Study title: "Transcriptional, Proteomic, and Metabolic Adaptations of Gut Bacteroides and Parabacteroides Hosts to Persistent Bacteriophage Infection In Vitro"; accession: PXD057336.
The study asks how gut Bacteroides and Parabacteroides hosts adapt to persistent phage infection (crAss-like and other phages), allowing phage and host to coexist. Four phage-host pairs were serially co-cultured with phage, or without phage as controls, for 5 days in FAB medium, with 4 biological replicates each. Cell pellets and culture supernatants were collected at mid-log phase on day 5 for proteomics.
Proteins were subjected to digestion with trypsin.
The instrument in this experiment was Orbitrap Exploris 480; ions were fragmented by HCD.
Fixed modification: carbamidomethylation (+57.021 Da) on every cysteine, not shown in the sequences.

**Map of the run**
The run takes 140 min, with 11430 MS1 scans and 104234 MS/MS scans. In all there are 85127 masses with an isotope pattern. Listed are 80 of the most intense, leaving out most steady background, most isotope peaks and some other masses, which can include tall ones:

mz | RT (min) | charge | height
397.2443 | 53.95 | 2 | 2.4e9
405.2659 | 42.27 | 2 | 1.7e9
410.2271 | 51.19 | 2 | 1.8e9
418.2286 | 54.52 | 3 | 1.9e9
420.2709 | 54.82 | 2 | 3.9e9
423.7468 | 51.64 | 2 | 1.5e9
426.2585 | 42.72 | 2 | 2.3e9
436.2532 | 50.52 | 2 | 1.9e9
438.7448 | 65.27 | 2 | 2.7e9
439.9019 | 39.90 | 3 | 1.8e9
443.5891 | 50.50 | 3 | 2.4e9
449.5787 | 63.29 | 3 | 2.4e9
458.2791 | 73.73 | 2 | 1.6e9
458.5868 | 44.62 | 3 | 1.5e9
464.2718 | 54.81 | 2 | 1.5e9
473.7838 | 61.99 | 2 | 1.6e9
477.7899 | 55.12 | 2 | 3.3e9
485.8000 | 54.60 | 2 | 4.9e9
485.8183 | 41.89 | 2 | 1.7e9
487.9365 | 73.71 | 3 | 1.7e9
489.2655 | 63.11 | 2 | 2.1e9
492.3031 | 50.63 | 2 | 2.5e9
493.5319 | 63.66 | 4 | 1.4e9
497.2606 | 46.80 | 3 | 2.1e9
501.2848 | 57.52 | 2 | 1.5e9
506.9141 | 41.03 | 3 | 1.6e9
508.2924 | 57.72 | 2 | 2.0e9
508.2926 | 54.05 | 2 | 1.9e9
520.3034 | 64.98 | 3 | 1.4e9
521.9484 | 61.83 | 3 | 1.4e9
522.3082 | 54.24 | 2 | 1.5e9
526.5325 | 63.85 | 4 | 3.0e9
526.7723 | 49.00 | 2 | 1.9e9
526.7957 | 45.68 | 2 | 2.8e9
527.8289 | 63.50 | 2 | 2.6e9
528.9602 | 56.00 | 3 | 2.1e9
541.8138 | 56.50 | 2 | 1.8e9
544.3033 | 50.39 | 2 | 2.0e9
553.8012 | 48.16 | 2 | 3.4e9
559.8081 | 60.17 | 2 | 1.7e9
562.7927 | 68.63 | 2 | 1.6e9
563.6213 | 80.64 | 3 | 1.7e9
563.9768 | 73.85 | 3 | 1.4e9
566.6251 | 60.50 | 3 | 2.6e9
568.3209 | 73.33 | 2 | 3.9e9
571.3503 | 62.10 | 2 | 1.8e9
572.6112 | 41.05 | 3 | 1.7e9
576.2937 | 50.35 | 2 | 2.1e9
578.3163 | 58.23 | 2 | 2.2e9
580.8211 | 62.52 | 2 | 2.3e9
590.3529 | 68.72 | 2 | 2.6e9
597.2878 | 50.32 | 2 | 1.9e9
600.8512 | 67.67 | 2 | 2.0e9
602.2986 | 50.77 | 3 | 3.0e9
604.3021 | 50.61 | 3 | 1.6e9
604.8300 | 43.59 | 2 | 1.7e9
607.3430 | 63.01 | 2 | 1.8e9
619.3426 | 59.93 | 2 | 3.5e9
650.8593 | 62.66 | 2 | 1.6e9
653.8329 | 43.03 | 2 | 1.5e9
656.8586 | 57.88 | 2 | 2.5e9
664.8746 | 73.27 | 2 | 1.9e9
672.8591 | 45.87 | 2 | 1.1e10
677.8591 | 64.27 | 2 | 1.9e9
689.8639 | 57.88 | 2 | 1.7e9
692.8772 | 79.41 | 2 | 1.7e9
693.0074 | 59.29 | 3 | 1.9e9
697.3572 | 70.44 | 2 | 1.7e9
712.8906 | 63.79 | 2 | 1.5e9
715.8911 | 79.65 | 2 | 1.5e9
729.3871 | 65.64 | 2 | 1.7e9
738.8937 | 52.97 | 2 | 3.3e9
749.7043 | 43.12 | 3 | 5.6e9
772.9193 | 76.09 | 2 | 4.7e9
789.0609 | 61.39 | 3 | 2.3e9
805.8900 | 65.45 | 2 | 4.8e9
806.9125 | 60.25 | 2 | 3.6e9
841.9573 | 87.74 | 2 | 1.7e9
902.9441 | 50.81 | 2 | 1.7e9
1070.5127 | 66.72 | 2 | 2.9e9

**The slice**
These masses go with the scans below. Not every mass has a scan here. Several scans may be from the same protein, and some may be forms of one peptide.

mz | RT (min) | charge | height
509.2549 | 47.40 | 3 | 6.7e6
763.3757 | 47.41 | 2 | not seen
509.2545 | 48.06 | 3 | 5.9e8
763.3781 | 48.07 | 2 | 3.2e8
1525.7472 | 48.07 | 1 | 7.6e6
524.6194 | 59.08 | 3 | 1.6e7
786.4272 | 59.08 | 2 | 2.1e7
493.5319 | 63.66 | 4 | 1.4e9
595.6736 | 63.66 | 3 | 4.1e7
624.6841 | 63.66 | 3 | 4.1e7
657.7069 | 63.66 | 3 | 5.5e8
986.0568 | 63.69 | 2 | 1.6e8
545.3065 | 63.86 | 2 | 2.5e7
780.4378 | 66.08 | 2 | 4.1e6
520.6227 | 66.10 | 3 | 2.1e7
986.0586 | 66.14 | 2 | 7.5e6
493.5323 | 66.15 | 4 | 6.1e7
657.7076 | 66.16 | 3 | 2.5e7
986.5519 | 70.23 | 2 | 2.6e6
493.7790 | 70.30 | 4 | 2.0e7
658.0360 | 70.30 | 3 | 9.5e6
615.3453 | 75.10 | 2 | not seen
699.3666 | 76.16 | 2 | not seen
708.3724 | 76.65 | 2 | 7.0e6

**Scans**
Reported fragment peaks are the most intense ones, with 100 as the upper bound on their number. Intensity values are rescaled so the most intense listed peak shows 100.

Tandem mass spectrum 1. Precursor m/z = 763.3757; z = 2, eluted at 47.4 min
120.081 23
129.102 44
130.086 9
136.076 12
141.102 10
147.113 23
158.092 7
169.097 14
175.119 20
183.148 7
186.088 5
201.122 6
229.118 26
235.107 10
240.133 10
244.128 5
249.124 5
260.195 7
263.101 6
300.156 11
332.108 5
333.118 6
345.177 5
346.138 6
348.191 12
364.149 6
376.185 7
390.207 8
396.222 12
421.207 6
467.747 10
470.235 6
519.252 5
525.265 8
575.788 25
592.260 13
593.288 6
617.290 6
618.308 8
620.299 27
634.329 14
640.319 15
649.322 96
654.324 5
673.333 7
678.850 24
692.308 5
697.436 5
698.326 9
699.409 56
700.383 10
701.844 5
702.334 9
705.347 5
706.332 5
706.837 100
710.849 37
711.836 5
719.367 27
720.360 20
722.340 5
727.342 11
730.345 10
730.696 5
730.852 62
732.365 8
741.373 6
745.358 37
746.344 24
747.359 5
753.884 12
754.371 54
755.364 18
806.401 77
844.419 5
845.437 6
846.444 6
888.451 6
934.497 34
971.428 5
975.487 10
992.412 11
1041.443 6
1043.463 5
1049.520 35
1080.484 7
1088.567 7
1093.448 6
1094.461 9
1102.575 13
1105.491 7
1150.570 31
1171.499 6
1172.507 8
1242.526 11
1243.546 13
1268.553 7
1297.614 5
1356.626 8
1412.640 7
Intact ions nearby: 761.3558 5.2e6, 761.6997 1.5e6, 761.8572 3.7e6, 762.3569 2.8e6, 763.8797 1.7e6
Shortlist:
1. IDFTDKSVTENTR (confidence 0.99)
Source protein: Phosphoenolpyruvate carboxykinase (ATP) (pckA, A0A6N2V4I3, Bacteroides intestinalis)
Annotation: 706.837 -> y12^2+, 649.322 -> y11^2+, 806.401 -> y7, 754.371 -> parent-H2O^2+, 1049.520 -> y9, 934.497 -> y8, 1150.570 -> y10, 620.299 -> y5, 719.367 -> y6, 229.118 -> b2, 575.788 -> y10^2+, 120.081 -> imm(F), 720.360 -> b6, 175.119 -> y1, 640.319 -> y11-H2O^2+, 592.260 -> b5, 348.191 -> a3, 467.747 -> y8^2+, 235.107 -> internal-DF-CO, 698.326 -> y12-NH3^2+, 525.265 -> y9^2+, 390.207 -> y3, 376.185 -> b3, 158.092 -> y1-NH3, 346.138 -> internal-DFT-H2O, 201.122 -> a2, 617.290 -> b11-NH3^2+, 263.101 -> internal-DF, 364.149 -> internal-DFT, 888.451 -> b8-H2O, 244.128 -> internal-DK, 519.252 -> y4, 345.177 -> internal-TDK, 249.124 -> internal-FT

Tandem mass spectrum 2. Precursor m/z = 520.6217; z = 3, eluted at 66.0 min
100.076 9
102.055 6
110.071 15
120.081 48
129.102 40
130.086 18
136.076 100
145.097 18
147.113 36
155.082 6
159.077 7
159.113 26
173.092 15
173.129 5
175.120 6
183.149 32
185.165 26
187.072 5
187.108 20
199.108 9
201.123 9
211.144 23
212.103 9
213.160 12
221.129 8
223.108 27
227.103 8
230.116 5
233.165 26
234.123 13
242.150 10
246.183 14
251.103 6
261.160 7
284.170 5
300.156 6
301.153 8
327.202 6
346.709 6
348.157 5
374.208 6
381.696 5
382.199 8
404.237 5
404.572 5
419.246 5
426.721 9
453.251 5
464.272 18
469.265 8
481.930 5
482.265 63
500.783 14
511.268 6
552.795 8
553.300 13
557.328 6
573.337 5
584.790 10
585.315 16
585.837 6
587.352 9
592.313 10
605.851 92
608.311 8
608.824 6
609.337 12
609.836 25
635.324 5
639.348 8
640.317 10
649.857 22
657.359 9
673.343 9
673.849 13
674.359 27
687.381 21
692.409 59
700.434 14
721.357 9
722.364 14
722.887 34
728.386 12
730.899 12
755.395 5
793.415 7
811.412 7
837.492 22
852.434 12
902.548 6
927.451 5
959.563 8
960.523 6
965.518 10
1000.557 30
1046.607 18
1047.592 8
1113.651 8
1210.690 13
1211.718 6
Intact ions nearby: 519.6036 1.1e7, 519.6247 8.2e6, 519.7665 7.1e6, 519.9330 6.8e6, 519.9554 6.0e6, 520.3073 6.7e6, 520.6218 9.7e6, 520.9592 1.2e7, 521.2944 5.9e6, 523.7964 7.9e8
Shortlist:
1. VSYPIYHINNIVK (confidence 0.99)
Source protein: Phosphoenolpyruvate carboxykinase (ATP) (pckA, A0A6N2V4I3, Bacteroides intestinalis)
Annotation: 136.076 -> imm(Y), 605.851 -> y10^2+, 129.102 -> y1-H2O, 147.113 -> y1, 1000.557 -> y8, 159.113 -> a2, 837.492 -> y7, 687.381 -> y11^2+, 187.108 -> b2, 130.086 -> y1-NH3, 110.071 -> imm(H), 500.783 -> y8^2+, 700.434 -> y6, 246.183 -> y2, 1210.690 -> y10, 730.899 -> y12^2+, 587.352 -> y5, 1113.651 -> y9, 327.202 -> internal-NIV, 374.208 -> internal-YPI, 557.328 -> y9^2+, 511.268 -> internal-PIYH, 404.572 -> y10^3+ isotope, 404.237 -> y10^3+, 419.246 -> y7^2+, 348.157 -> internal-SYP

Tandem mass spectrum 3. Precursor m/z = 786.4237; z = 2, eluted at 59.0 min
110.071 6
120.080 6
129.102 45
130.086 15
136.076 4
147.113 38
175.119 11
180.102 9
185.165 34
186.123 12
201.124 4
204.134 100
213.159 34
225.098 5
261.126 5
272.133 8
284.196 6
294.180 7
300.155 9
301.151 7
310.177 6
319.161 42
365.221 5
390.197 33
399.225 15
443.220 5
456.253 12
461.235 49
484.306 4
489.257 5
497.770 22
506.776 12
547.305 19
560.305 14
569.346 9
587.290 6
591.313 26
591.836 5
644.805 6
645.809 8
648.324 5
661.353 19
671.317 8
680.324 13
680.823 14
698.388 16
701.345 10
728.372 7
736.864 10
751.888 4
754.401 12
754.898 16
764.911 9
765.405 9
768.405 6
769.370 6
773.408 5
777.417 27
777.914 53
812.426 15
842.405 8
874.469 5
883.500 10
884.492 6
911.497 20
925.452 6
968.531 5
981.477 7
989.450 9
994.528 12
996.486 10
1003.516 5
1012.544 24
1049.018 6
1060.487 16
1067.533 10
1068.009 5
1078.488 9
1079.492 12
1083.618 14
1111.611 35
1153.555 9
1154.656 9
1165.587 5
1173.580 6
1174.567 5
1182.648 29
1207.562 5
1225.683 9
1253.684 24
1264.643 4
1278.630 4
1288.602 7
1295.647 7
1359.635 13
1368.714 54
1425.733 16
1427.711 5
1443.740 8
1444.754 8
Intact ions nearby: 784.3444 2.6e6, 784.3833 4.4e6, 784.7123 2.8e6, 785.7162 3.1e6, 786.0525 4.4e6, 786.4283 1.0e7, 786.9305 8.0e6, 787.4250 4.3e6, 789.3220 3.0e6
Shortlist:
1. RDALLENVTVAADGK (confidence 0.99)
Source protein: Phosphoenolpyruvate carboxykinase (ATP) (pckA, A0A6N2V4I3, Bacteroides intestinalis)
Annotation: 204.134 -> y2, 1368.714 -> b13, 777.914 -> parent-NH3^2+, 461.235 -> y5, 129.102 -> y1-H2O, 319.161 -> y3, 147.113 -> y1, 1111.611 -> b10, 390.197 -> y4, 1182.648 -> b11, 777.417 -> parent-H2O^2+, 1253.684 -> b12, 1012.544 -> b9, 497.770 -> b9-H2O^2+, 911.497 -> b8, 547.305 -> b10-H2O^2+, 661.353 -> y7, 1425.733 -> b14, 698.388 -> b6, 812.426 -> b7, 130.086 -> y1-NH3, 1083.618 -> a10, 560.305 -> y6, 994.528 -> b9-H2O, 506.776 -> b9^2+, 186.123 -> y2-H2O, 456.253 -> b4, 883.500 -> a8, 1154.656 -> a11, 300.155 -> internal-DAL, 569.346 -> b5, 1225.683 -> a12, 272.133 -> b2, 301.151 -> y3-H2O, 874.469 -> y9, 443.220 -> y5-H2O, 1003.516 -> y10, 201.124 -> internal-VT
Looks chimeric with: VLADLAM(+15.99)NHPEAFK (2+), giving 213.159 -> b2, 284.196 -> b3, 294.180 -> y2, 365.221 -> y3, 399.225 -> b4, 591.313 -> y5, 728.372 -> y6, 981.477 -> b9, 989.450 -> y8, 1060.487 -> y9, 1173.580 -> y10, 1288.602 -> y11, 1359.635 -> y12

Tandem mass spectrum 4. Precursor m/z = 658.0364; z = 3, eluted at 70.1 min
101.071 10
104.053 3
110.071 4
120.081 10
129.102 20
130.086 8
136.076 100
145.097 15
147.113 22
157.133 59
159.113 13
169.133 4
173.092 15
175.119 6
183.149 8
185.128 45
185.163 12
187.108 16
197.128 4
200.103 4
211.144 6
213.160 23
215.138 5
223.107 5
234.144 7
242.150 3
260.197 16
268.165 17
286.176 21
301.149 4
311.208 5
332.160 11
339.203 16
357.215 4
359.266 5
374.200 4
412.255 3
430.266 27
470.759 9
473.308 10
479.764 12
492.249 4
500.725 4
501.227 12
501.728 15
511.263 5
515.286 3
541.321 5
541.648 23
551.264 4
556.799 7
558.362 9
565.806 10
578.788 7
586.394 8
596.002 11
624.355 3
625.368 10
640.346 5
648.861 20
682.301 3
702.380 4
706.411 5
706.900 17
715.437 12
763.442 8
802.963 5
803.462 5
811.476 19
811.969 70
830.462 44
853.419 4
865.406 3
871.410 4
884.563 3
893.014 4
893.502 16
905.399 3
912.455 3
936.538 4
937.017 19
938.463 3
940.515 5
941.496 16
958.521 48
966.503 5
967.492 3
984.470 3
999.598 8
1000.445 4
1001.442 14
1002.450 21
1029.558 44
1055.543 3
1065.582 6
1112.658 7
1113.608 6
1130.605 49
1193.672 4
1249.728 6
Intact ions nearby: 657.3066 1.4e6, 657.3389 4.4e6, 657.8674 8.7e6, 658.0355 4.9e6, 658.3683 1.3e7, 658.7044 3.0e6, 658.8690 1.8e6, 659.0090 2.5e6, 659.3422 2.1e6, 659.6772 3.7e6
Against scan 2, this peptide measures about 412.24 Da heavier. Shared peaks include that scan's b2 and y1. Moved by the same mass, divided by the ion's charge: scan 2's y6 to 1112.658 (y10 here), y7 to 1249.728 (y11 here), y7^2+ to 625.368 (y11^2+ here), y8^2+ to 706.900 (y12^2+ here), y9^2+ to 763.442 (y13^2+ here).
Shortlist:
1. VSYPIYHIN(+0.98)NIVKPVSK (confidence 0.90)
2. VSYPIYHINN(+0.98)IVKPVSK (confidence 0.10)
Source protein: Phosphoenolpyruvate carboxykinase (ATP) (pckA, A0A6N2V4I3, Bacteroides intestinalis)
Annotation for the leading candidate: 136.076 -> imm(Y), 811.969 -> y14^2+, 430.266 -> y4, 541.648 -> y14^3+, 147.113 -> y1, 129.102 -> y1-H2O, 937.017 -> y16^2+, 706.900 -> y12^2+, 893.502 -> y15^2+, 187.108 -> b2, 159.113 -> a2, 596.002 -> y15^3+, 332.160 -> b3-H2O, 625.368 -> y11^2+, 558.362 -> y5, 763.442 -> y13^2+, 130.086 -> y1-NH3, 234.144 -> y2, 1112.658 -> y10, 1249.728 -> y11, 511.263 -> internal-PIYH, 803.462 -> y14-NH3^2+, 802.963 -> y14-H2O^2+, 110.071 -> imm(H), 624.355 -> internal-PIYHI, 884.563 -> y8, 412.255 -> y4-H2O

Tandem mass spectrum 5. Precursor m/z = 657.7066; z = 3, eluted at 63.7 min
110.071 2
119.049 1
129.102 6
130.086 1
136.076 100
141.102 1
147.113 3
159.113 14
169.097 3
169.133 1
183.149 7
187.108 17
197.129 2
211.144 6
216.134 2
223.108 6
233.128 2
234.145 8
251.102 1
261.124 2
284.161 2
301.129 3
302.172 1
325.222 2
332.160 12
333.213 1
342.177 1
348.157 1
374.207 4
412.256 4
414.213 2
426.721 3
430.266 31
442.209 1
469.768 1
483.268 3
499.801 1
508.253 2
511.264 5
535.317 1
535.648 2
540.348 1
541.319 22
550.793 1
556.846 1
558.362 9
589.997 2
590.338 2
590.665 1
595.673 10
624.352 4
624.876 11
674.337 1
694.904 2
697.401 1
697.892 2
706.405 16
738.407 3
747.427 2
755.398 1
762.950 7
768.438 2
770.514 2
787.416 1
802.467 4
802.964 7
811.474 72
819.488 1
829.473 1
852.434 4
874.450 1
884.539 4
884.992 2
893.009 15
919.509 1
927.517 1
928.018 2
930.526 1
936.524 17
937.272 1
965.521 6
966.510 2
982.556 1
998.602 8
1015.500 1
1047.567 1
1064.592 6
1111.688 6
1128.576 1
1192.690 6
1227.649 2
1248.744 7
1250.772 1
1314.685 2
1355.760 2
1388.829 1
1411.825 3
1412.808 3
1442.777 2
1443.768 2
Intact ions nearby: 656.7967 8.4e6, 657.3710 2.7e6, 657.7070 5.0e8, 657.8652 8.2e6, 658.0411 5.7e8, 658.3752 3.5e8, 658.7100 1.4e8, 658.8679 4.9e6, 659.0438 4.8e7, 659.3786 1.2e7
Against scan 4, this peptide measures about 0.99 Da lighter. The peaks in common include that scan's b2, y1, y2, y4 and y5. Shifted by that mass, divided by the ion's charge: that scan's y10 to 1111.688, y11 to 1248.744, y11^2+ to 624.876, y12^2+ to 706.405, y13^2+ to 762.950.
Shortlist:
1. VSYPIYHINNIVKPVSK (confidence 0.99)
Source protein: Phosphoenolpyruvate carboxykinase (ATP) (pckA, A0A6N2V4I3, Bacteroides intestinalis)
Annotation: 136.076 -> imm(Y), 811.474 -> y14^2+, 430.266 -> y4, 541.319 -> y14^3+, 936.524 -> y16^2+, 187.108 -> b2, 706.405 -> y12^2+, 893.009 -> y15^2+, 159.113 -> a2, 332.160 -> b3-H2O, 624.876 -> y11^2+, 595.673 -> y15^3+, 558.362 -> y5, 998.602 -> y9, 234.145 -> y2, 802.964 -> y14-NH3^2+, 762.950 -> y13^2+, 183.149 -> internal-PI-CO, 1248.744 -> y11, 1111.688 -> y10, 129.102 -> y1-H2O, 223.108 -> internal-SY-CO, 211.144 -> internal-PI, 511.264 -> internal-PIYH, 374.207 -> internal-YPI, 624.352 -> internal-PIYHI, 412.256 -> y4-H2O, 802.467 -> y14-H2O^2+, 301.129 -> internal-YH, 169.097 -> b2-H2O, 147.113 -> y1, 261.124 -> internal-YP, 697.892 -> y12-NH3^2+, 197.129 -> internal-PV, 284.161 -> internal-PVS, 928.018 -> y16-NH3^2+, 414.213 -> internal-IYH, 110.071 -> imm(H), 770.514 -> y7, 325.222 -> internal-VKP, 233.128 -> internal-YP-CO, 1314.685 -> b11, 216.134 -> y2-H2O, 130.086 -> y1-NH3, 927.517 -> y16-H2O^2+, 169.133 -> internal-PV-CO, 251.102 -> internal-SY, 499.801 -> y9^2+, 342.177 -> internal-INN, 540.348 -> y5-H2O, 348.157 -> internal-SYP, 697.401 -> y12-H2O^2+, 333.213 -> y3

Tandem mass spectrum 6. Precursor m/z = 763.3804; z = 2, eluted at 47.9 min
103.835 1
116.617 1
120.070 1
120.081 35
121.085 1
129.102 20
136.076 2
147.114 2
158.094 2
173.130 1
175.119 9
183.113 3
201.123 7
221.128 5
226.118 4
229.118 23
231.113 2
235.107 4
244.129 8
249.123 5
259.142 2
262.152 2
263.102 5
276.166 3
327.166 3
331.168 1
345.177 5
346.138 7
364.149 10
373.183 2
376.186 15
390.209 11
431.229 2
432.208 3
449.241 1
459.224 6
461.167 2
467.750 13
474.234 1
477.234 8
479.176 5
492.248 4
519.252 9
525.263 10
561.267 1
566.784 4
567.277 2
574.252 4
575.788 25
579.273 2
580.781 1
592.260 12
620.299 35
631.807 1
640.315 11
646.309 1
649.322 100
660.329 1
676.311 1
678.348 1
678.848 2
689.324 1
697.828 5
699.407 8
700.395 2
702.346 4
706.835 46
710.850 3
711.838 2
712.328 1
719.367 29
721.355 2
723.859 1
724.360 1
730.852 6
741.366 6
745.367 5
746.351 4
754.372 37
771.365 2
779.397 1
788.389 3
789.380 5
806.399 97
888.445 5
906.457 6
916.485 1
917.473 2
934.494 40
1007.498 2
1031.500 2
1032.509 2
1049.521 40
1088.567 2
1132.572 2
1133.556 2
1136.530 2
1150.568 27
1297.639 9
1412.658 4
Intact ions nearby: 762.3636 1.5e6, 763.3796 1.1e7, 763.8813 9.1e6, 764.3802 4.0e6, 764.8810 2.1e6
Same precursor as scan 1. Shared peaks include scan 1's y8, y8^2+, y9, y9^2+, y10, y10^2+, y11^2+ and y12^2+.
Shortlist:
1. IDFTDKSVTENTR (confidence 0.99)
Source protein: Phosphoenolpyruvate carboxykinase (ATP) (pckA, A0A6N2V4I3, Bacteroides intestinalis)
Annotation: 649.322 -> y11^2+, 806.399 -> y7, 706.835 -> y12^2+, 1049.521 -> y9, 934.494 -> y8, 754.372 -> parent-H2O^2+, 120.081 -> imm(F), 620.299 -> y5, 719.367 -> y6, 1150.568 -> y10, 575.788 -> y10^2+, 229.118 -> b2, 376.186 -> b3, 467.750 -> y8^2+, 592.260 -> b5, 390.209 -> y3, 640.315 -> y11-H2O^2+, 364.149 -> internal-DFT, 525.263 -> y9^2+, 175.119 -> y1, 1297.639 -> y11, 519.252 -> y4, 244.129 -> internal-DK, 477.234 -> b4, 201.123 -> a2, 346.138 -> internal-DFT-H2O, 459.224 -> b4-H2O, 906.457 -> b8, 345.177 -> internal-TDK, 249.123 -> internal-FT, 697.828 -> y12-H2O^2+, 789.380 -> b7-H2O, 888.445 -> b8-H2O, 221.128 -> internal-FT-CO, 263.102 -> internal-DF, 479.176 -> internal-DFTD, 574.252 -> b5-H2O, 235.107 -> internal-DF-CO, 1412.658 -> y12, 566.784 -> y10-H2O^2+, 492.248 -> internal-FTDK, 702.346 -> b6-H2O, 788.389 -> y7-H2O, 276.166 -> y2, 432.208 -> internal-TDKS, 327.166 -> internal-TDK-H2O, 231.113 -> internal-FT-H2O, 1007.498 -> b9, 567.277 -> y10-NH3^2+, 917.473 -> y8-NH3, 158.094 -> y1-NH3, 373.183 -> y3-NH3, 259.142 -> y2-NH3, 916.485 -> y8-H2O, 121.085 -> imm(F) isotope, 449.241 -> a4

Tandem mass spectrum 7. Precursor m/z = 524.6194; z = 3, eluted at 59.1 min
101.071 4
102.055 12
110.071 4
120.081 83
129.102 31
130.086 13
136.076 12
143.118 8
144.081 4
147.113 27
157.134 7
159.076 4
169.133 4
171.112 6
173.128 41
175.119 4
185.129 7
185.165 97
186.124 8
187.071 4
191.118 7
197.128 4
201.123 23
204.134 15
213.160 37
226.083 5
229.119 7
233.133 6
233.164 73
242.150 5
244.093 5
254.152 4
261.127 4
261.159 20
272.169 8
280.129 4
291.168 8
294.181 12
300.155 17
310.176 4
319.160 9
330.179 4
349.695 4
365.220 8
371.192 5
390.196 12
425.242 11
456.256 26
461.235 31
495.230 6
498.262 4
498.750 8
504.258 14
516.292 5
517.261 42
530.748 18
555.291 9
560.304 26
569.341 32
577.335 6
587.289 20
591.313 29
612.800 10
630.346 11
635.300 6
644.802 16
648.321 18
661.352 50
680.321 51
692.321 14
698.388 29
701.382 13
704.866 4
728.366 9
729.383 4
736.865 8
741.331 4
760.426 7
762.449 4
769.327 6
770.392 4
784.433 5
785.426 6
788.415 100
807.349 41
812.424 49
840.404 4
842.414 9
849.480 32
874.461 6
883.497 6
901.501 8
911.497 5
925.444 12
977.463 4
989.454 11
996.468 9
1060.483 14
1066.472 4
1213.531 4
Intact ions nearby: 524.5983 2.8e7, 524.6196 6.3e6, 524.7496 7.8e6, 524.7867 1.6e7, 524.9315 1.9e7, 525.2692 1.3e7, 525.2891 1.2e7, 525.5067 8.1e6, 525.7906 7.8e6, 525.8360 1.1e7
The same neutral mass as scan 3, in a different charge state and at about the same time. Shared peaks include scan 3's y1, y2, y3, y4, y5, y6, y7 and y9.
Shortlist:
1. RDALLENVTVAADGK (confidence 0.99)
Source protein: Phosphoenolpyruvate carboxykinase (ATP) (pckA, A0A6N2V4I3, Bacteroides intestinalis)
Annotation: 661.352 -> y7, 812.424 -> b7, 569.341 -> b5, 129.102 -> y1-H2O, 461.235 -> y5, 698.388 -> b6, 147.113 -> y1, 456.256 -> b4, 560.304 -> y6, 300.155 -> internal-DAL, 204.134 -> y2, 130.086 -> y1-NH3, 390.196 -> y4, 102.055 -> imm(E), 319.160 -> y3, 186.124 -> y2-H2O, 760.426 -> y8, 883.497 -> a8, 874.461 -> y9, 911.497 -> b8, 242.150 -> internal-VAA, 784.433 -> a7, 244.093 -> internal-ADG, 349.695 -> b6^2+, 498.262 -> b9-NH3^2+
Looks chimeric with: VLADLAM(+15.99)NHPEAFK (3+), giving 213.160 -> b2, 294.181 -> y2, 365.220 -> y3, 591.313 -> y5, 842.414 -> y7, 989.454 -> y8, 1060.483 -> y9

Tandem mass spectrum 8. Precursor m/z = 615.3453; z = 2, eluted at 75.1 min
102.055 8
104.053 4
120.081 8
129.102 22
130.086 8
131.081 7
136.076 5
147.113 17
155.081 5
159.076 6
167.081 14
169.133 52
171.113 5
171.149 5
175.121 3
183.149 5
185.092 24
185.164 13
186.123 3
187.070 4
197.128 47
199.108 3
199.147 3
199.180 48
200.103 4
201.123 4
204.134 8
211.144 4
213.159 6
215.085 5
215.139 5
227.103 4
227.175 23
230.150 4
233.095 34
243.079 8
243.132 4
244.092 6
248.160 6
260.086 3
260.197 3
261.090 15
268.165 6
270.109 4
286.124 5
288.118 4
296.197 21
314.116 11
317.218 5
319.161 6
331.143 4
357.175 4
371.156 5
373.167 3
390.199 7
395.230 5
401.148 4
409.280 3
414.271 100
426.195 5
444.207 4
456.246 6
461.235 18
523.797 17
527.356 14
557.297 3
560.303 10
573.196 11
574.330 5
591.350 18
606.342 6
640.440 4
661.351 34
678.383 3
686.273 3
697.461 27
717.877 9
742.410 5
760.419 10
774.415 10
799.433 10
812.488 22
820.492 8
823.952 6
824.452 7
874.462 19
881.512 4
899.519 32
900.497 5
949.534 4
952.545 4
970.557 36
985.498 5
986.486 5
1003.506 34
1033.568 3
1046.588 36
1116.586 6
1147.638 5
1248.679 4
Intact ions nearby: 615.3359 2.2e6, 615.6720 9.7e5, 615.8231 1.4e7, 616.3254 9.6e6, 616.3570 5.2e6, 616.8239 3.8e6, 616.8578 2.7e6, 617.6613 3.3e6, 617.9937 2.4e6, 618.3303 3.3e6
Relative to scan 3, this peptide measures about 342.16 Da lighter. Recurring here: that scan's y2, y3, y4, y5, y6, y7, y9 and y10.
Shortlist:
1. LLENVTVAADGK (confidence 0.90)
Source protein: Phosphoenolpyruvate carboxykinase (ATP) (pckA, A0A6N2V4I3, Bacteroides intestinalis)
Annotation: 199.180 -> a2, 661.351 -> y7, 1003.506 -> y10, 227.175 -> b2, 129.102 -> y1-H2O, 874.462 -> y9, 461.235 -> y5, 147.113 -> y1, 760.419 -> y8, 560.303 -> y6, 102.055 -> imm(E), 204.134 -> y2, 130.086 -> y1-NH3, 390.199 -> y4, 456.246 -> internal-LENV, 1116.586 -> y11, 244.092 -> internal-ADG, 319.161 -> y3, 986.486 -> y10-NH3, 742.410 -> y8-H2O, 985.498 -> y10-H2O, 444.207 -> y5-NH3, 357.175 -> internal-LEN, 373.167 -> y4-NH3, 186.123 -> y2-H2O

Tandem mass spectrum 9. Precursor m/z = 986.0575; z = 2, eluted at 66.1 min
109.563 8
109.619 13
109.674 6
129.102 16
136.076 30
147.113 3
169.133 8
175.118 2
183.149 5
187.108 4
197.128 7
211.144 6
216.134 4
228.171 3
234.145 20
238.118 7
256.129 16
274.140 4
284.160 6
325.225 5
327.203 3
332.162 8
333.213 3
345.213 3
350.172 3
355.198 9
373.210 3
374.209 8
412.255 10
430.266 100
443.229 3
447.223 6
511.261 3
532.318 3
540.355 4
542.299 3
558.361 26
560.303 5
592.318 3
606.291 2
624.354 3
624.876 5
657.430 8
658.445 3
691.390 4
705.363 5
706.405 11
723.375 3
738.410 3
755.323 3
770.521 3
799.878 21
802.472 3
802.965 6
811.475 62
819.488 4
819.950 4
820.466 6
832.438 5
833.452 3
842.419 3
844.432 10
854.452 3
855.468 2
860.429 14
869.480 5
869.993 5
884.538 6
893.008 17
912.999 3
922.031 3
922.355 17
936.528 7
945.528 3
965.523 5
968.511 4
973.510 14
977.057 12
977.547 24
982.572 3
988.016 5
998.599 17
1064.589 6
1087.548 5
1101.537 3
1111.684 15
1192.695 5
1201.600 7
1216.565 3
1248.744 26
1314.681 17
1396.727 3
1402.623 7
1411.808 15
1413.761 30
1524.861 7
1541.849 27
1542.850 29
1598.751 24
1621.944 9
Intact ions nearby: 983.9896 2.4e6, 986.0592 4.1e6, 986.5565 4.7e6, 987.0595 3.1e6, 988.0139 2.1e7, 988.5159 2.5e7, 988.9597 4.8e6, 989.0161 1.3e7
The same neutral mass as scan 5, at another charge, but 2 min later. Recurring here: that scan's y9, y10, y11, y11^2+, y12^2+, y14^2+, y15^2+ and y16^2+.
Shortlist:
1. VSYPIYHINNIVKPVSK (confidence 0.99)
Source protein: Phosphoenolpyruvate carboxykinase (ATP) (pckA, A0A6N2V4I3, Bacteroides intestinalis)
Annotation: 430.266 -> y4, 811.475 -> y14^2+, 136.076 -> imm(Y), 1413.761 -> b12, 1542.850 -> b13 isotope, 1541.849 -> b13, 1248.744 -> y11, 558.361 -> y5, 977.547 -> parent-NH3^2+, 234.145 -> y2, 893.008 -> y15^2+, 998.599 -> y9, 1314.681 -> b11, 129.102 -> y1-H2O, 1111.684 -> y10, 1411.808 -> y12, 860.429 -> b7, 973.510 -> b8, 977.057 -> parent-H2O^2+, 706.405 -> y12^2+, 412.255 -> y4-H2O, 1621.944 -> y14, 332.162 -> b3-H2O, 657.430 -> y6, 169.133 -> internal-PV-CO, 374.209 -> internal-YPI, 1201.600 -> b10, 197.128 -> internal-PV, 936.528 -> y16^2+, 284.160 -> internal-PVS, 447.223 -> b4, 802.965 -> y14-NH3^2+, 211.144 -> internal-PI, 869.480 -> b15^2+, 183.149 -> internal-PI-CO, 560.303 -> b5, 832.438 -> a7, 624.876 -> y11^2+, 325.225 -> internal-VKP, 1087.548 -> b9, 705.363 -> b6-H2O, 187.108 -> b2, 540.355 -> y5-H2O, 216.134 -> y2-H2O, 819.950 -> b14^2+, 542.299 -> b5-H2O, 1396.727 -> b12-NH3, 723.375 -> b6, 624.354 -> internal-PIYHI, 147.113 -> y1, 228.171 -> internal-VK, 842.419 -> b7-H2O, 912.999 -> b16^2+, 333.213 -> y3, 770.521 -> y7, 327.203 -> internal-NIV, 350.172 -> b3, 802.472 -> y14-H2O^2+
Looks chimeric with: ATTVPVGEDQEPMLEQAR (2+), giving 175.118 -> y1, 274.140 -> b3, 373.210 -> b4, 844.432 -> y7, 1101.537 -> y9, 1216.565 -> y10, 1402.623 -> y12, 1598.751 -> y14

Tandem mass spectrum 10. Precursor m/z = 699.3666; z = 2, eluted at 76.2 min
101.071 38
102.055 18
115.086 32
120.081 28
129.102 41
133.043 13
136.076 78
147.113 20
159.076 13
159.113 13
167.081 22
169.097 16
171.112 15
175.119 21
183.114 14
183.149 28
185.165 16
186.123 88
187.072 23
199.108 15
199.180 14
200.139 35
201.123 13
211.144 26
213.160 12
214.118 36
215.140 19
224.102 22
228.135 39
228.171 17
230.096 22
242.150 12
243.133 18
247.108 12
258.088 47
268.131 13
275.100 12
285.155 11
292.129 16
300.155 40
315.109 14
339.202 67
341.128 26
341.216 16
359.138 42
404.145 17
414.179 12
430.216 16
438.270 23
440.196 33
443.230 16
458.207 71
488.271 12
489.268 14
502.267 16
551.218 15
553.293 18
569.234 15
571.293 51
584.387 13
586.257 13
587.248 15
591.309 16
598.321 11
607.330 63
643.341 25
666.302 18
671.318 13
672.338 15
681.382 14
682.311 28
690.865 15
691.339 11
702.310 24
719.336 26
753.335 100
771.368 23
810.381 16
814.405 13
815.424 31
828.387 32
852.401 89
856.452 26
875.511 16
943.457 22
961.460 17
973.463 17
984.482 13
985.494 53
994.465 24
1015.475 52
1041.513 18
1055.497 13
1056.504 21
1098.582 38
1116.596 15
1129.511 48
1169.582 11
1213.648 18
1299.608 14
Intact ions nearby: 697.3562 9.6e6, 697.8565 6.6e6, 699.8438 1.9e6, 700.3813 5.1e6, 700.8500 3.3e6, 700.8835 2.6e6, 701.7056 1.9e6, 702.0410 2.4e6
Shortlist: no peptide assigned

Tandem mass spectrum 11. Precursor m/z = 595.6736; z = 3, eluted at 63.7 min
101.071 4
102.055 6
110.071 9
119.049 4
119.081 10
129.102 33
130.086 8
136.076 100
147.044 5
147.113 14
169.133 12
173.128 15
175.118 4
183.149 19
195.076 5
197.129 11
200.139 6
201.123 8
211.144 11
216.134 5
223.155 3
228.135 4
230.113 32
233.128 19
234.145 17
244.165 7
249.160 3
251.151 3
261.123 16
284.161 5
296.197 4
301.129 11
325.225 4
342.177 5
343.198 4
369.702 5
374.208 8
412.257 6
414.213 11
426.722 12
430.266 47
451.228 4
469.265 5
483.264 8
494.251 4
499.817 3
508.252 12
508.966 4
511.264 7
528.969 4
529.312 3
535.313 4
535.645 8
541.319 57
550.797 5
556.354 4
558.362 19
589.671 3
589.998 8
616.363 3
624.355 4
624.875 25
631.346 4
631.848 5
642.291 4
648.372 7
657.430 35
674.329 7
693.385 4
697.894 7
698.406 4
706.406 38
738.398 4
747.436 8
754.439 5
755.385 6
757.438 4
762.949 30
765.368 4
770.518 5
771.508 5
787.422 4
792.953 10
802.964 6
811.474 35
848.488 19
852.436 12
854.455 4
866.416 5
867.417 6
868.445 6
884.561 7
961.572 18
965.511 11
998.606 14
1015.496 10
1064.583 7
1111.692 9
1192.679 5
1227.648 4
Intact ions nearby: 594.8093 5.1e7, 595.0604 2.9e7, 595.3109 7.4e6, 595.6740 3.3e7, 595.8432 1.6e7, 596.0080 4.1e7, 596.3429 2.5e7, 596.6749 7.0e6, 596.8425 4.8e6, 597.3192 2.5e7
Relative to scan 5, this peptide measures about 186.10 Da lighter. The two peak together, so the shorter may have broken off the longer in the ion source. Shared peaks include scan 5's y7, y9, y10, y11^2+, y12^2+, y13^2+, y14^2+ and y14^3+.
Shortlist:
1. YPIYHINNIVKPVSK (confidence 0.99)
Source protein: Phosphoenolpyruvate carboxykinase (ATP) (pckA, A0A6N2V4I3, Bacteroides intestinalis)
Annotation: 136.076 -> imm(Y), 541.319 -> y14^3+, 430.266 -> y4, 706.406 -> y12^2+, 811.474 -> y14^2+, 657.430 -> y6, 129.102 -> y1-H2O, 762.949 -> y13^2+, 624.875 -> y11^2+, 233.128 -> a2, 183.149 -> internal-PI-CO, 558.362 -> y5, 234.145 -> y2, 261.123 -> b2, 147.113 -> y1, 998.606 -> y9, 508.252 -> b8^2+, 169.133 -> internal-PV-CO, 211.144 -> internal-PI, 414.213 -> internal-IYH, 197.129 -> internal-PV, 301.129 -> internal-YH, 1015.496 -> b8, 110.071 -> imm(H), 1111.692 -> y10, 374.208 -> b3, 130.086 -> y1-NH3, 589.998 -> parent-NH3^3+, 511.264 -> internal-PIYH, 884.561 -> y8, 697.894 -> y12-NH3^2+, 674.329 -> b5, 412.257 -> y4-H2O, 200.139 -> internal-IN-CO, 802.964 -> y14-NH3^2+, 770.518 -> y7, 342.177 -> internal-INN, 754.439 -> y13-NH3^2+, 216.134 -> y2-H2O, 284.161 -> internal-PVS, 738.398 -> internal-PIYHIN, 787.422 -> b6, 508.966 -> y13^3+, 1227.648 -> b10, 624.355 -> internal-PIYHI, 451.228 -> b7^2+, 325.225 -> internal-VKP, 228.135 -> internal-IN, 251.151 -> internal-HI, 223.155 -> internal-HI-CO, 589.671 -> parent-H2O^3+, 616.363 -> y11-NH3^2+

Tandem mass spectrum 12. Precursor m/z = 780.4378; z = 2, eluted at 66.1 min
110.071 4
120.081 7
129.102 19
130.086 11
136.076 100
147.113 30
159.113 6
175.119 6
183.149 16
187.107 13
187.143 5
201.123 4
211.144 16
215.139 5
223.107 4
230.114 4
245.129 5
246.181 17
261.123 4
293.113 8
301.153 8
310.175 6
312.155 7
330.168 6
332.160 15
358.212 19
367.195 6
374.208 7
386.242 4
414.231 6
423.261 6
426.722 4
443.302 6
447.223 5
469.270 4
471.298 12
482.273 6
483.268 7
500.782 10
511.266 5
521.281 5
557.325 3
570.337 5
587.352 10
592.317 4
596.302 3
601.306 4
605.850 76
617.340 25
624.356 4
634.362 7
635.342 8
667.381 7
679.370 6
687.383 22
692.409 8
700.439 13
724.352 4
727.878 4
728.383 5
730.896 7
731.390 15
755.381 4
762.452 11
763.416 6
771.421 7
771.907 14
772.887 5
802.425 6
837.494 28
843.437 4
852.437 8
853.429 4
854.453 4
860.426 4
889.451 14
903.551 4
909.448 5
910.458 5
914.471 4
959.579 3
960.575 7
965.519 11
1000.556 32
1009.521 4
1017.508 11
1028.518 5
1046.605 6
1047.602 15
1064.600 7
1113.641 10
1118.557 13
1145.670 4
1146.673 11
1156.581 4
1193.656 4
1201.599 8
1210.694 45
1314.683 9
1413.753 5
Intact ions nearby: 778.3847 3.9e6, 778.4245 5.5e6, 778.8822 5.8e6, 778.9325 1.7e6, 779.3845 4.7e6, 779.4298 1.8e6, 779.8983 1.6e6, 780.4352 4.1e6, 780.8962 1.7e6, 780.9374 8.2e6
The same neutral mass as scan 2, in a different charge state and at about the same time. Recurring here: scan 2's y8, y8^2+, y9, y9^2+, y10, y10^2+, y11^2+ and y12^2+.
Shortlist:
1. VSYPIYHINNIVK (confidence 0.99)
Source protein: Phosphoenolpyruvate carboxykinase (ATP) (pckA, A0A6N2V4I3, Bacteroides intestinalis)
Annotation: 136.076 -> imm(Y), 605.850 -> y10^2+, 1210.694 -> y10, 1000.556 -> y8, 147.113 -> y1, 837.494 -> y7, 687.383 -> y11^2+, 129.102 -> y1-H2O, 246.181 -> y2, 183.149 -> internal-PI-CO, 211.144 -> internal-PI, 332.160 -> b3-H2O, 187.107 -> b2, 700.439 -> y6, 130.086 -> y1-NH3, 1113.641 -> y9, 500.782 -> y8^2+, 587.352 -> y5, 1314.683 -> b11, 1201.599 -> b10, 771.421 -> parent-H2O^2+, 374.208 -> internal-YPI, 730.896 -> y12^2+, 159.113 -> a2, 447.223 -> b4, 1413.753 -> b12, 511.266 -> internal-PIYH, 860.426 -> b7, 110.071 -> imm(H), 261.123 -> internal-YP, 601.306 -> b10^2+, 557.325 -> y9^2+

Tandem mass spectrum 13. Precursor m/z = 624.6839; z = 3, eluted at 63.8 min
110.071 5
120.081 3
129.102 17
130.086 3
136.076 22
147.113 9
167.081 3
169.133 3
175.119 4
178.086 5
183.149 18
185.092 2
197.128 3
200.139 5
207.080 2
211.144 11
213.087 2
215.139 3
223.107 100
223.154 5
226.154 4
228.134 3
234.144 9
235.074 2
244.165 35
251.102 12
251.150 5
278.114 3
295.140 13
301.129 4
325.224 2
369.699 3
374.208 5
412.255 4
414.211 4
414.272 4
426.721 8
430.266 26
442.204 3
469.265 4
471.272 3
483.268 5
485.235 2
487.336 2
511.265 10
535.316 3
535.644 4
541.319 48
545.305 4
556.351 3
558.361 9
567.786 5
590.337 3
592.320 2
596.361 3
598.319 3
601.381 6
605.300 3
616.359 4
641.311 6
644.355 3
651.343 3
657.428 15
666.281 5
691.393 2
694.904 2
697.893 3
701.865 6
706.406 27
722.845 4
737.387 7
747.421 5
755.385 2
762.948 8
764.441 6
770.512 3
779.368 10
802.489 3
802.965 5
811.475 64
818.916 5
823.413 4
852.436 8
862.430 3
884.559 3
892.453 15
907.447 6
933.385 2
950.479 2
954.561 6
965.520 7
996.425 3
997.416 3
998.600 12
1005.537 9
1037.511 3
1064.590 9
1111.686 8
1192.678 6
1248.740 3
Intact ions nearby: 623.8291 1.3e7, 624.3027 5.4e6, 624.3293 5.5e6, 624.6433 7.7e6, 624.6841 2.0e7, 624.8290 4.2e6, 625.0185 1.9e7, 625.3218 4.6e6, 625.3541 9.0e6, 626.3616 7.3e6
Against scan 11, the neutral mass is about 87.03 Da heavier. The two peak together, so the shorter may have broken off the longer in the ion source. The peaks in common include that scan's y7, y8, y9, y10, y12^2+, y13^2+, y14^2+ and y14^3+.
Shortlist:
1. SYPIYHINNIVKPVSK (confidence 0.99)
Source protein: Phosphoenolpyruvate carboxykinase (ATP) (pckA, A0A6N2V4I3, Bacteroides intestinalis)
Annotation: 223.107 -> a2, 811.475 -> y14^2+, 541.319 -> y14^3+, 706.406 -> y12^2+, 430.266 -> y4, 136.076 -> imm(Y), 183.149 -> internal-PI-CO, 129.102 -> y1-H2O, 657.428 -> y6, 998.600 -> y9, 251.102 -> b2, 211.144 -> internal-PI, 511.265 -> internal-PIYH, 558.361 -> y5, 234.144 -> y2, 147.113 -> y1, 762.948 -> y13^2+, 1111.686 -> y10, 110.071 -> imm(H), 802.965 -> y14-NH3^2+, 223.154 -> internal-HI-CO, 251.150 -> internal-HI, 374.208 -> internal-YPI, 200.139 -> internal-IN-CO, 226.154 -> internal-KP, 301.129 -> internal-YH, 616.359 -> y11-NH3^2+, 412.255 -> y4-H2O, 414.211 -> internal-IYH, 884.559 -> y8, 169.133 -> internal-PV-CO, 130.086 -> y1-NH3, 1248.740 -> y11, 697.893 -> y12-NH3^2+, 228.134 -> internal-IN, 197.128 -> internal-PV, 770.512 -> y7, 325.224 -> internal-VKP

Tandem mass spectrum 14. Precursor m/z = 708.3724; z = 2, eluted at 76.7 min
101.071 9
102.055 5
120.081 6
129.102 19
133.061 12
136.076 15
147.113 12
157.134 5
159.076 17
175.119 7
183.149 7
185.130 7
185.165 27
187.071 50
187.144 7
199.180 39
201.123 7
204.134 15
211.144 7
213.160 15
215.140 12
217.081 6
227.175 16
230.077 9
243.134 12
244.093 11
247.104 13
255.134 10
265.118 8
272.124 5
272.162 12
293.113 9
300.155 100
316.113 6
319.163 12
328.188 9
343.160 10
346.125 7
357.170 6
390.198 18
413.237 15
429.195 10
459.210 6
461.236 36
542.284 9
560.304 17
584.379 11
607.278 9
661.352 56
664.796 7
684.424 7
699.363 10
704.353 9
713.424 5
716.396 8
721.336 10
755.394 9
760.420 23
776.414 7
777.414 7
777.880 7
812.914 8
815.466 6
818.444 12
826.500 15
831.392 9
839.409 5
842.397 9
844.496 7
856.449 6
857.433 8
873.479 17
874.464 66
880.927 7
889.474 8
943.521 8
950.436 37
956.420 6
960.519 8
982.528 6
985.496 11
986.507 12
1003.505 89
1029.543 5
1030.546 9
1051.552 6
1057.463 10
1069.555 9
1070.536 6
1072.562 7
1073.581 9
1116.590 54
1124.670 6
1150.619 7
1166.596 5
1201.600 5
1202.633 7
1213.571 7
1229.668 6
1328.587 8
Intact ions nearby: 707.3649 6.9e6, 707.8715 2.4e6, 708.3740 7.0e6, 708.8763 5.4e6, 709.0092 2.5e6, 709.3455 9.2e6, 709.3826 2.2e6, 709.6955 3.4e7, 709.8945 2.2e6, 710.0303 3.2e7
Compared with scan 3, this peptide measures about 156.10 Da lighter. The peaks in common include scan 3's y2, y3, y4, y5, y6, y7, y9 and y10. Moved by the same mass: that scan's b4 to 300.155 (b3 here), b5 to 413.237 (b4 here), b6 to 542.284 (b5 here), b8 to 755.394 (b7 here), b9 to 856.449 (b8 here).
Shortlist:
1. DALLENVTVAADGK (confidence 0.99)
Source protein: Phosphoenolpyruvate carboxykinase (ATP) (pckA, A0A6N2V4I3, Bacteroides intestinalis)
Annotation: 300.155 -> b3, 1003.505 -> y10, 874.464 -> y9, 661.352 -> y7, 1116.590 -> y11, 187.071 -> b2, 199.180 -> internal-LL-CO, 461.236 -> y5, 760.420 -> y8, 129.102 -> y1-H2O, 390.198 -> y4, 560.304 -> y6, 159.076 -> a2, 227.175 -> internal-LL, 204.134 -> y2, 413.237 -> b4, 147.113 -> y1, 319.163 -> y3, 272.162 -> a3, 243.134 -> internal-LE, 986.507 -> y10-H2O isotope, 215.140 -> internal-LE-CO, 985.496 -> y10-H2O, 244.093 -> internal-EN, 699.363 -> parent-H2O^2+, 343.160 -> internal-ENV, 542.284 -> b5, 755.394 -> b7, 857.433 -> y9-NH3, 185.130 -> internal-AL, 201.123 -> internal-VT, 856.449 -> b8, 1229.668 -> y12, 157.134 -> internal-AL-CO, 839.409 -> b8-NH3, 102.055 -> imm(E)

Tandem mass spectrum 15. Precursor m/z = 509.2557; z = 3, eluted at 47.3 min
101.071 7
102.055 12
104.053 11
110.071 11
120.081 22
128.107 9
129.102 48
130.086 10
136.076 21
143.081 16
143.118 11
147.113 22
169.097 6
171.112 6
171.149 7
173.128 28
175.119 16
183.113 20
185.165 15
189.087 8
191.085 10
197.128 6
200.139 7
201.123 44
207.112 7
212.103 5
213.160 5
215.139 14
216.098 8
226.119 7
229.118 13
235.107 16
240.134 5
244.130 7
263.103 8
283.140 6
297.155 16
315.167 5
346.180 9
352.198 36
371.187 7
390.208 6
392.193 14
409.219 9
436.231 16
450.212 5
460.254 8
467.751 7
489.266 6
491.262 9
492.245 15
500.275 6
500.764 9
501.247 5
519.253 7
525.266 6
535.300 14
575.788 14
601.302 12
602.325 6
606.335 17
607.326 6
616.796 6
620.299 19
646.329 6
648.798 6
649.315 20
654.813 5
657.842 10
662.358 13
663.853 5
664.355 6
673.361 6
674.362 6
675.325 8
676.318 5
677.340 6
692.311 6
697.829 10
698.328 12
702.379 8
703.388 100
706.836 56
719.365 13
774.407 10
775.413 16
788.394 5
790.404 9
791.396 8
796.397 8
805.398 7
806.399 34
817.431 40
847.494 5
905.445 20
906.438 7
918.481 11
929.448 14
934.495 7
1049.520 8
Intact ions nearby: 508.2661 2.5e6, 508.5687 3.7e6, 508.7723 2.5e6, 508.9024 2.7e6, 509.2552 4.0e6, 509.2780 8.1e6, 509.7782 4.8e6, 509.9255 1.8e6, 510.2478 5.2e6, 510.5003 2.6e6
Same neutral mass as scan 6, in a different charge state. The peaks in common include that scan's y7, y8, y8^2+, y9, y9^2+, y10^2+, y11^2+ and y12^2+.
Shortlist:
1. IDFTDKSVTENTR (confidence 0.99)
Source protein: Phosphoenolpyruvate carboxykinase (ATP) (pckA, A0A6N2V4I3, Bacteroides intestinalis)
Annotation: 706.836 -> y12^2+, 201.123 -> a2, 806.399 -> y7, 120.081 -> imm(F), 649.315 -> y11^2+, 620.299 -> y5, 175.119 -> y1, 492.245 -> internal-FTDK, 575.788 -> y10^2+, 229.118 -> b2, 719.365 -> y6, 698.328 -> y12-NH3^2+, 102.055 -> imm(E), 697.829 -> y12-H2O^2+, 1049.520 -> y9, 467.751 -> y8^2+, 519.253 -> y4, 934.495 -> y8, 525.266 -> y9^2+, 616.796 -> b11-H2O^2+, 390.208 -> y3, 676.318 -> b12^2+, 788.394 -> y7-H2O

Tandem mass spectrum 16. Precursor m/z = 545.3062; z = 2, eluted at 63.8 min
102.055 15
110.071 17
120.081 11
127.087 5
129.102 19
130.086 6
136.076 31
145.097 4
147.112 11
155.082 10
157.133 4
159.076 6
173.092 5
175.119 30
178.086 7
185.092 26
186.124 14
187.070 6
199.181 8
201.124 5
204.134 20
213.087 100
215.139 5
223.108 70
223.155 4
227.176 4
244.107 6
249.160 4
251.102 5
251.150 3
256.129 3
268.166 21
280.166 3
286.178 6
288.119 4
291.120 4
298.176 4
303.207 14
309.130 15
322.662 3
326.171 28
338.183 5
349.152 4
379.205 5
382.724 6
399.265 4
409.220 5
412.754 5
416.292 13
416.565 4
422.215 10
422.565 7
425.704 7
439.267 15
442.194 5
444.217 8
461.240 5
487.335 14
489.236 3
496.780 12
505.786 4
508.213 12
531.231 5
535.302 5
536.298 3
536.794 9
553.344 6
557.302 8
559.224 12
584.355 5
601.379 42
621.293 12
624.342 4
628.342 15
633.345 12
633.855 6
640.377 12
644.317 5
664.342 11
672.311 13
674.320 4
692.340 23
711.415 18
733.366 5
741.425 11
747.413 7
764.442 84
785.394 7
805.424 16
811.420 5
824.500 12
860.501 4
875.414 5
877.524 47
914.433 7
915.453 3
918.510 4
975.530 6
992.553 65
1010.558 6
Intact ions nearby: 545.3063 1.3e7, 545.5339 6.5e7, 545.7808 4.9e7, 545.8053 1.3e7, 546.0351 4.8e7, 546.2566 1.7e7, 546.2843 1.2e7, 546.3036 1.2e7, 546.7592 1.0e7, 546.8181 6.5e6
Shortlist:
1. PDIYNAIKR (confidence 0.99)
Source protein: Phosphoenolpyruvate carboxykinase (ATP) (pckA, A0A6N2V4I3, Bacteroides intestinalis)
Annotation: 213.087 -> b2, 764.442 -> y6, 992.553 -> y8, 877.524 -> y7, 601.379 -> y5, 136.076 -> imm(Y), 175.119 -> y1, 326.171 -> b3, 185.092 -> a2, 439.267 -> y7^2+, 487.335 -> y4, 496.780 -> y8^2+, 536.794 -> parent-NH3^2+, 747.413 -> y6-NH3, 382.724 -> y6^2+, 975.530 -> y8-NH3, 461.240 -> a4, 584.355 -> y5-NH3, 298.176 -> a3, 860.501 -> y7-NH3, 674.320 -> b6, 349.152 -> internal-YNA, 489.236 -> b4, 536.298 -> parent-H2O^2+

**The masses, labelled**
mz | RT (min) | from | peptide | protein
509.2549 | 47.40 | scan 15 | IDFTDKSVTENTR | pckA
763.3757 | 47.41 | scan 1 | IDFTDKSVTENTR | pckA
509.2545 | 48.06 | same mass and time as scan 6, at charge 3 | IDFTDKSVTENTR | pckA
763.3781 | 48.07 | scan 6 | IDFTDKSVTENTR | pckA
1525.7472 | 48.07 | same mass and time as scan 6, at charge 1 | IDFTDKSVTENTR | pckA
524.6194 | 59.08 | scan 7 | RDALLENVTVAADGK | pckA
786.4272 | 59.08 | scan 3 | RDALLENVTVAADGK | pckA
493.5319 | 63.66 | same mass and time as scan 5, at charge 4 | VSYPIYHINNIVKPVSK | pckA
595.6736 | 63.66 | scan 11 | YPIYHINNIVKPVSK | pckA
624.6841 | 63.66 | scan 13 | SYPIYHINNIVKPVSK | pckA
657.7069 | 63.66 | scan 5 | VSYPIYHINNIVKPVSK | pckA
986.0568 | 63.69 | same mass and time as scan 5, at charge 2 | VSYPIYHINNIVKPVSK | pckA
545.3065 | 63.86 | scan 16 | PDIYNAIKR | pckA
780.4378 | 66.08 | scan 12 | VSYPIYHINNIVK | pckA
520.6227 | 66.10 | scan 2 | VSYPIYHINNIVK | pckA
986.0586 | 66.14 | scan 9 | VSYPIYHINNIVKPVSK | pckA
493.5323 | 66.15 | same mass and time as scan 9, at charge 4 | VSYPIYHINNIVKPVSK | pckA
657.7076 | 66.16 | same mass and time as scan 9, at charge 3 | VSYPIYHINNIVKPVSK | pckA
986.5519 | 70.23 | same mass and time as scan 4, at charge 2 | VSYPIYHIN(+0.98)NIVKPVSK (site uncertain) | pckA
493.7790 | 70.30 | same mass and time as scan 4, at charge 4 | VSYPIYHIN(+0.98)NIVKPVSK (site uncertain) | pckA
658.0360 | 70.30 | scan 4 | VSYPIYHIN(+0.98)NIVKPVSK (site uncertain) | pckA
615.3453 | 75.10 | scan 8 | LLENVTVAADGK | pckA
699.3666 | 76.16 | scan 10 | no label | -
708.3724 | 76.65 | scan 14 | DALLENVTVAADGK | pckA

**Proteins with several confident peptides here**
- Scans 1, 2, 3, 4, 5, 6, 7, 8, 9, 11, 12, 13, 14, 15 and 16: 9 peptides of Phosphoenolpyruvate carboxykinase (ATP) (pckA, A0A6N2V4I3, Bacteroides intestinalis). These scans cover residues 293-345 of its 535 residues.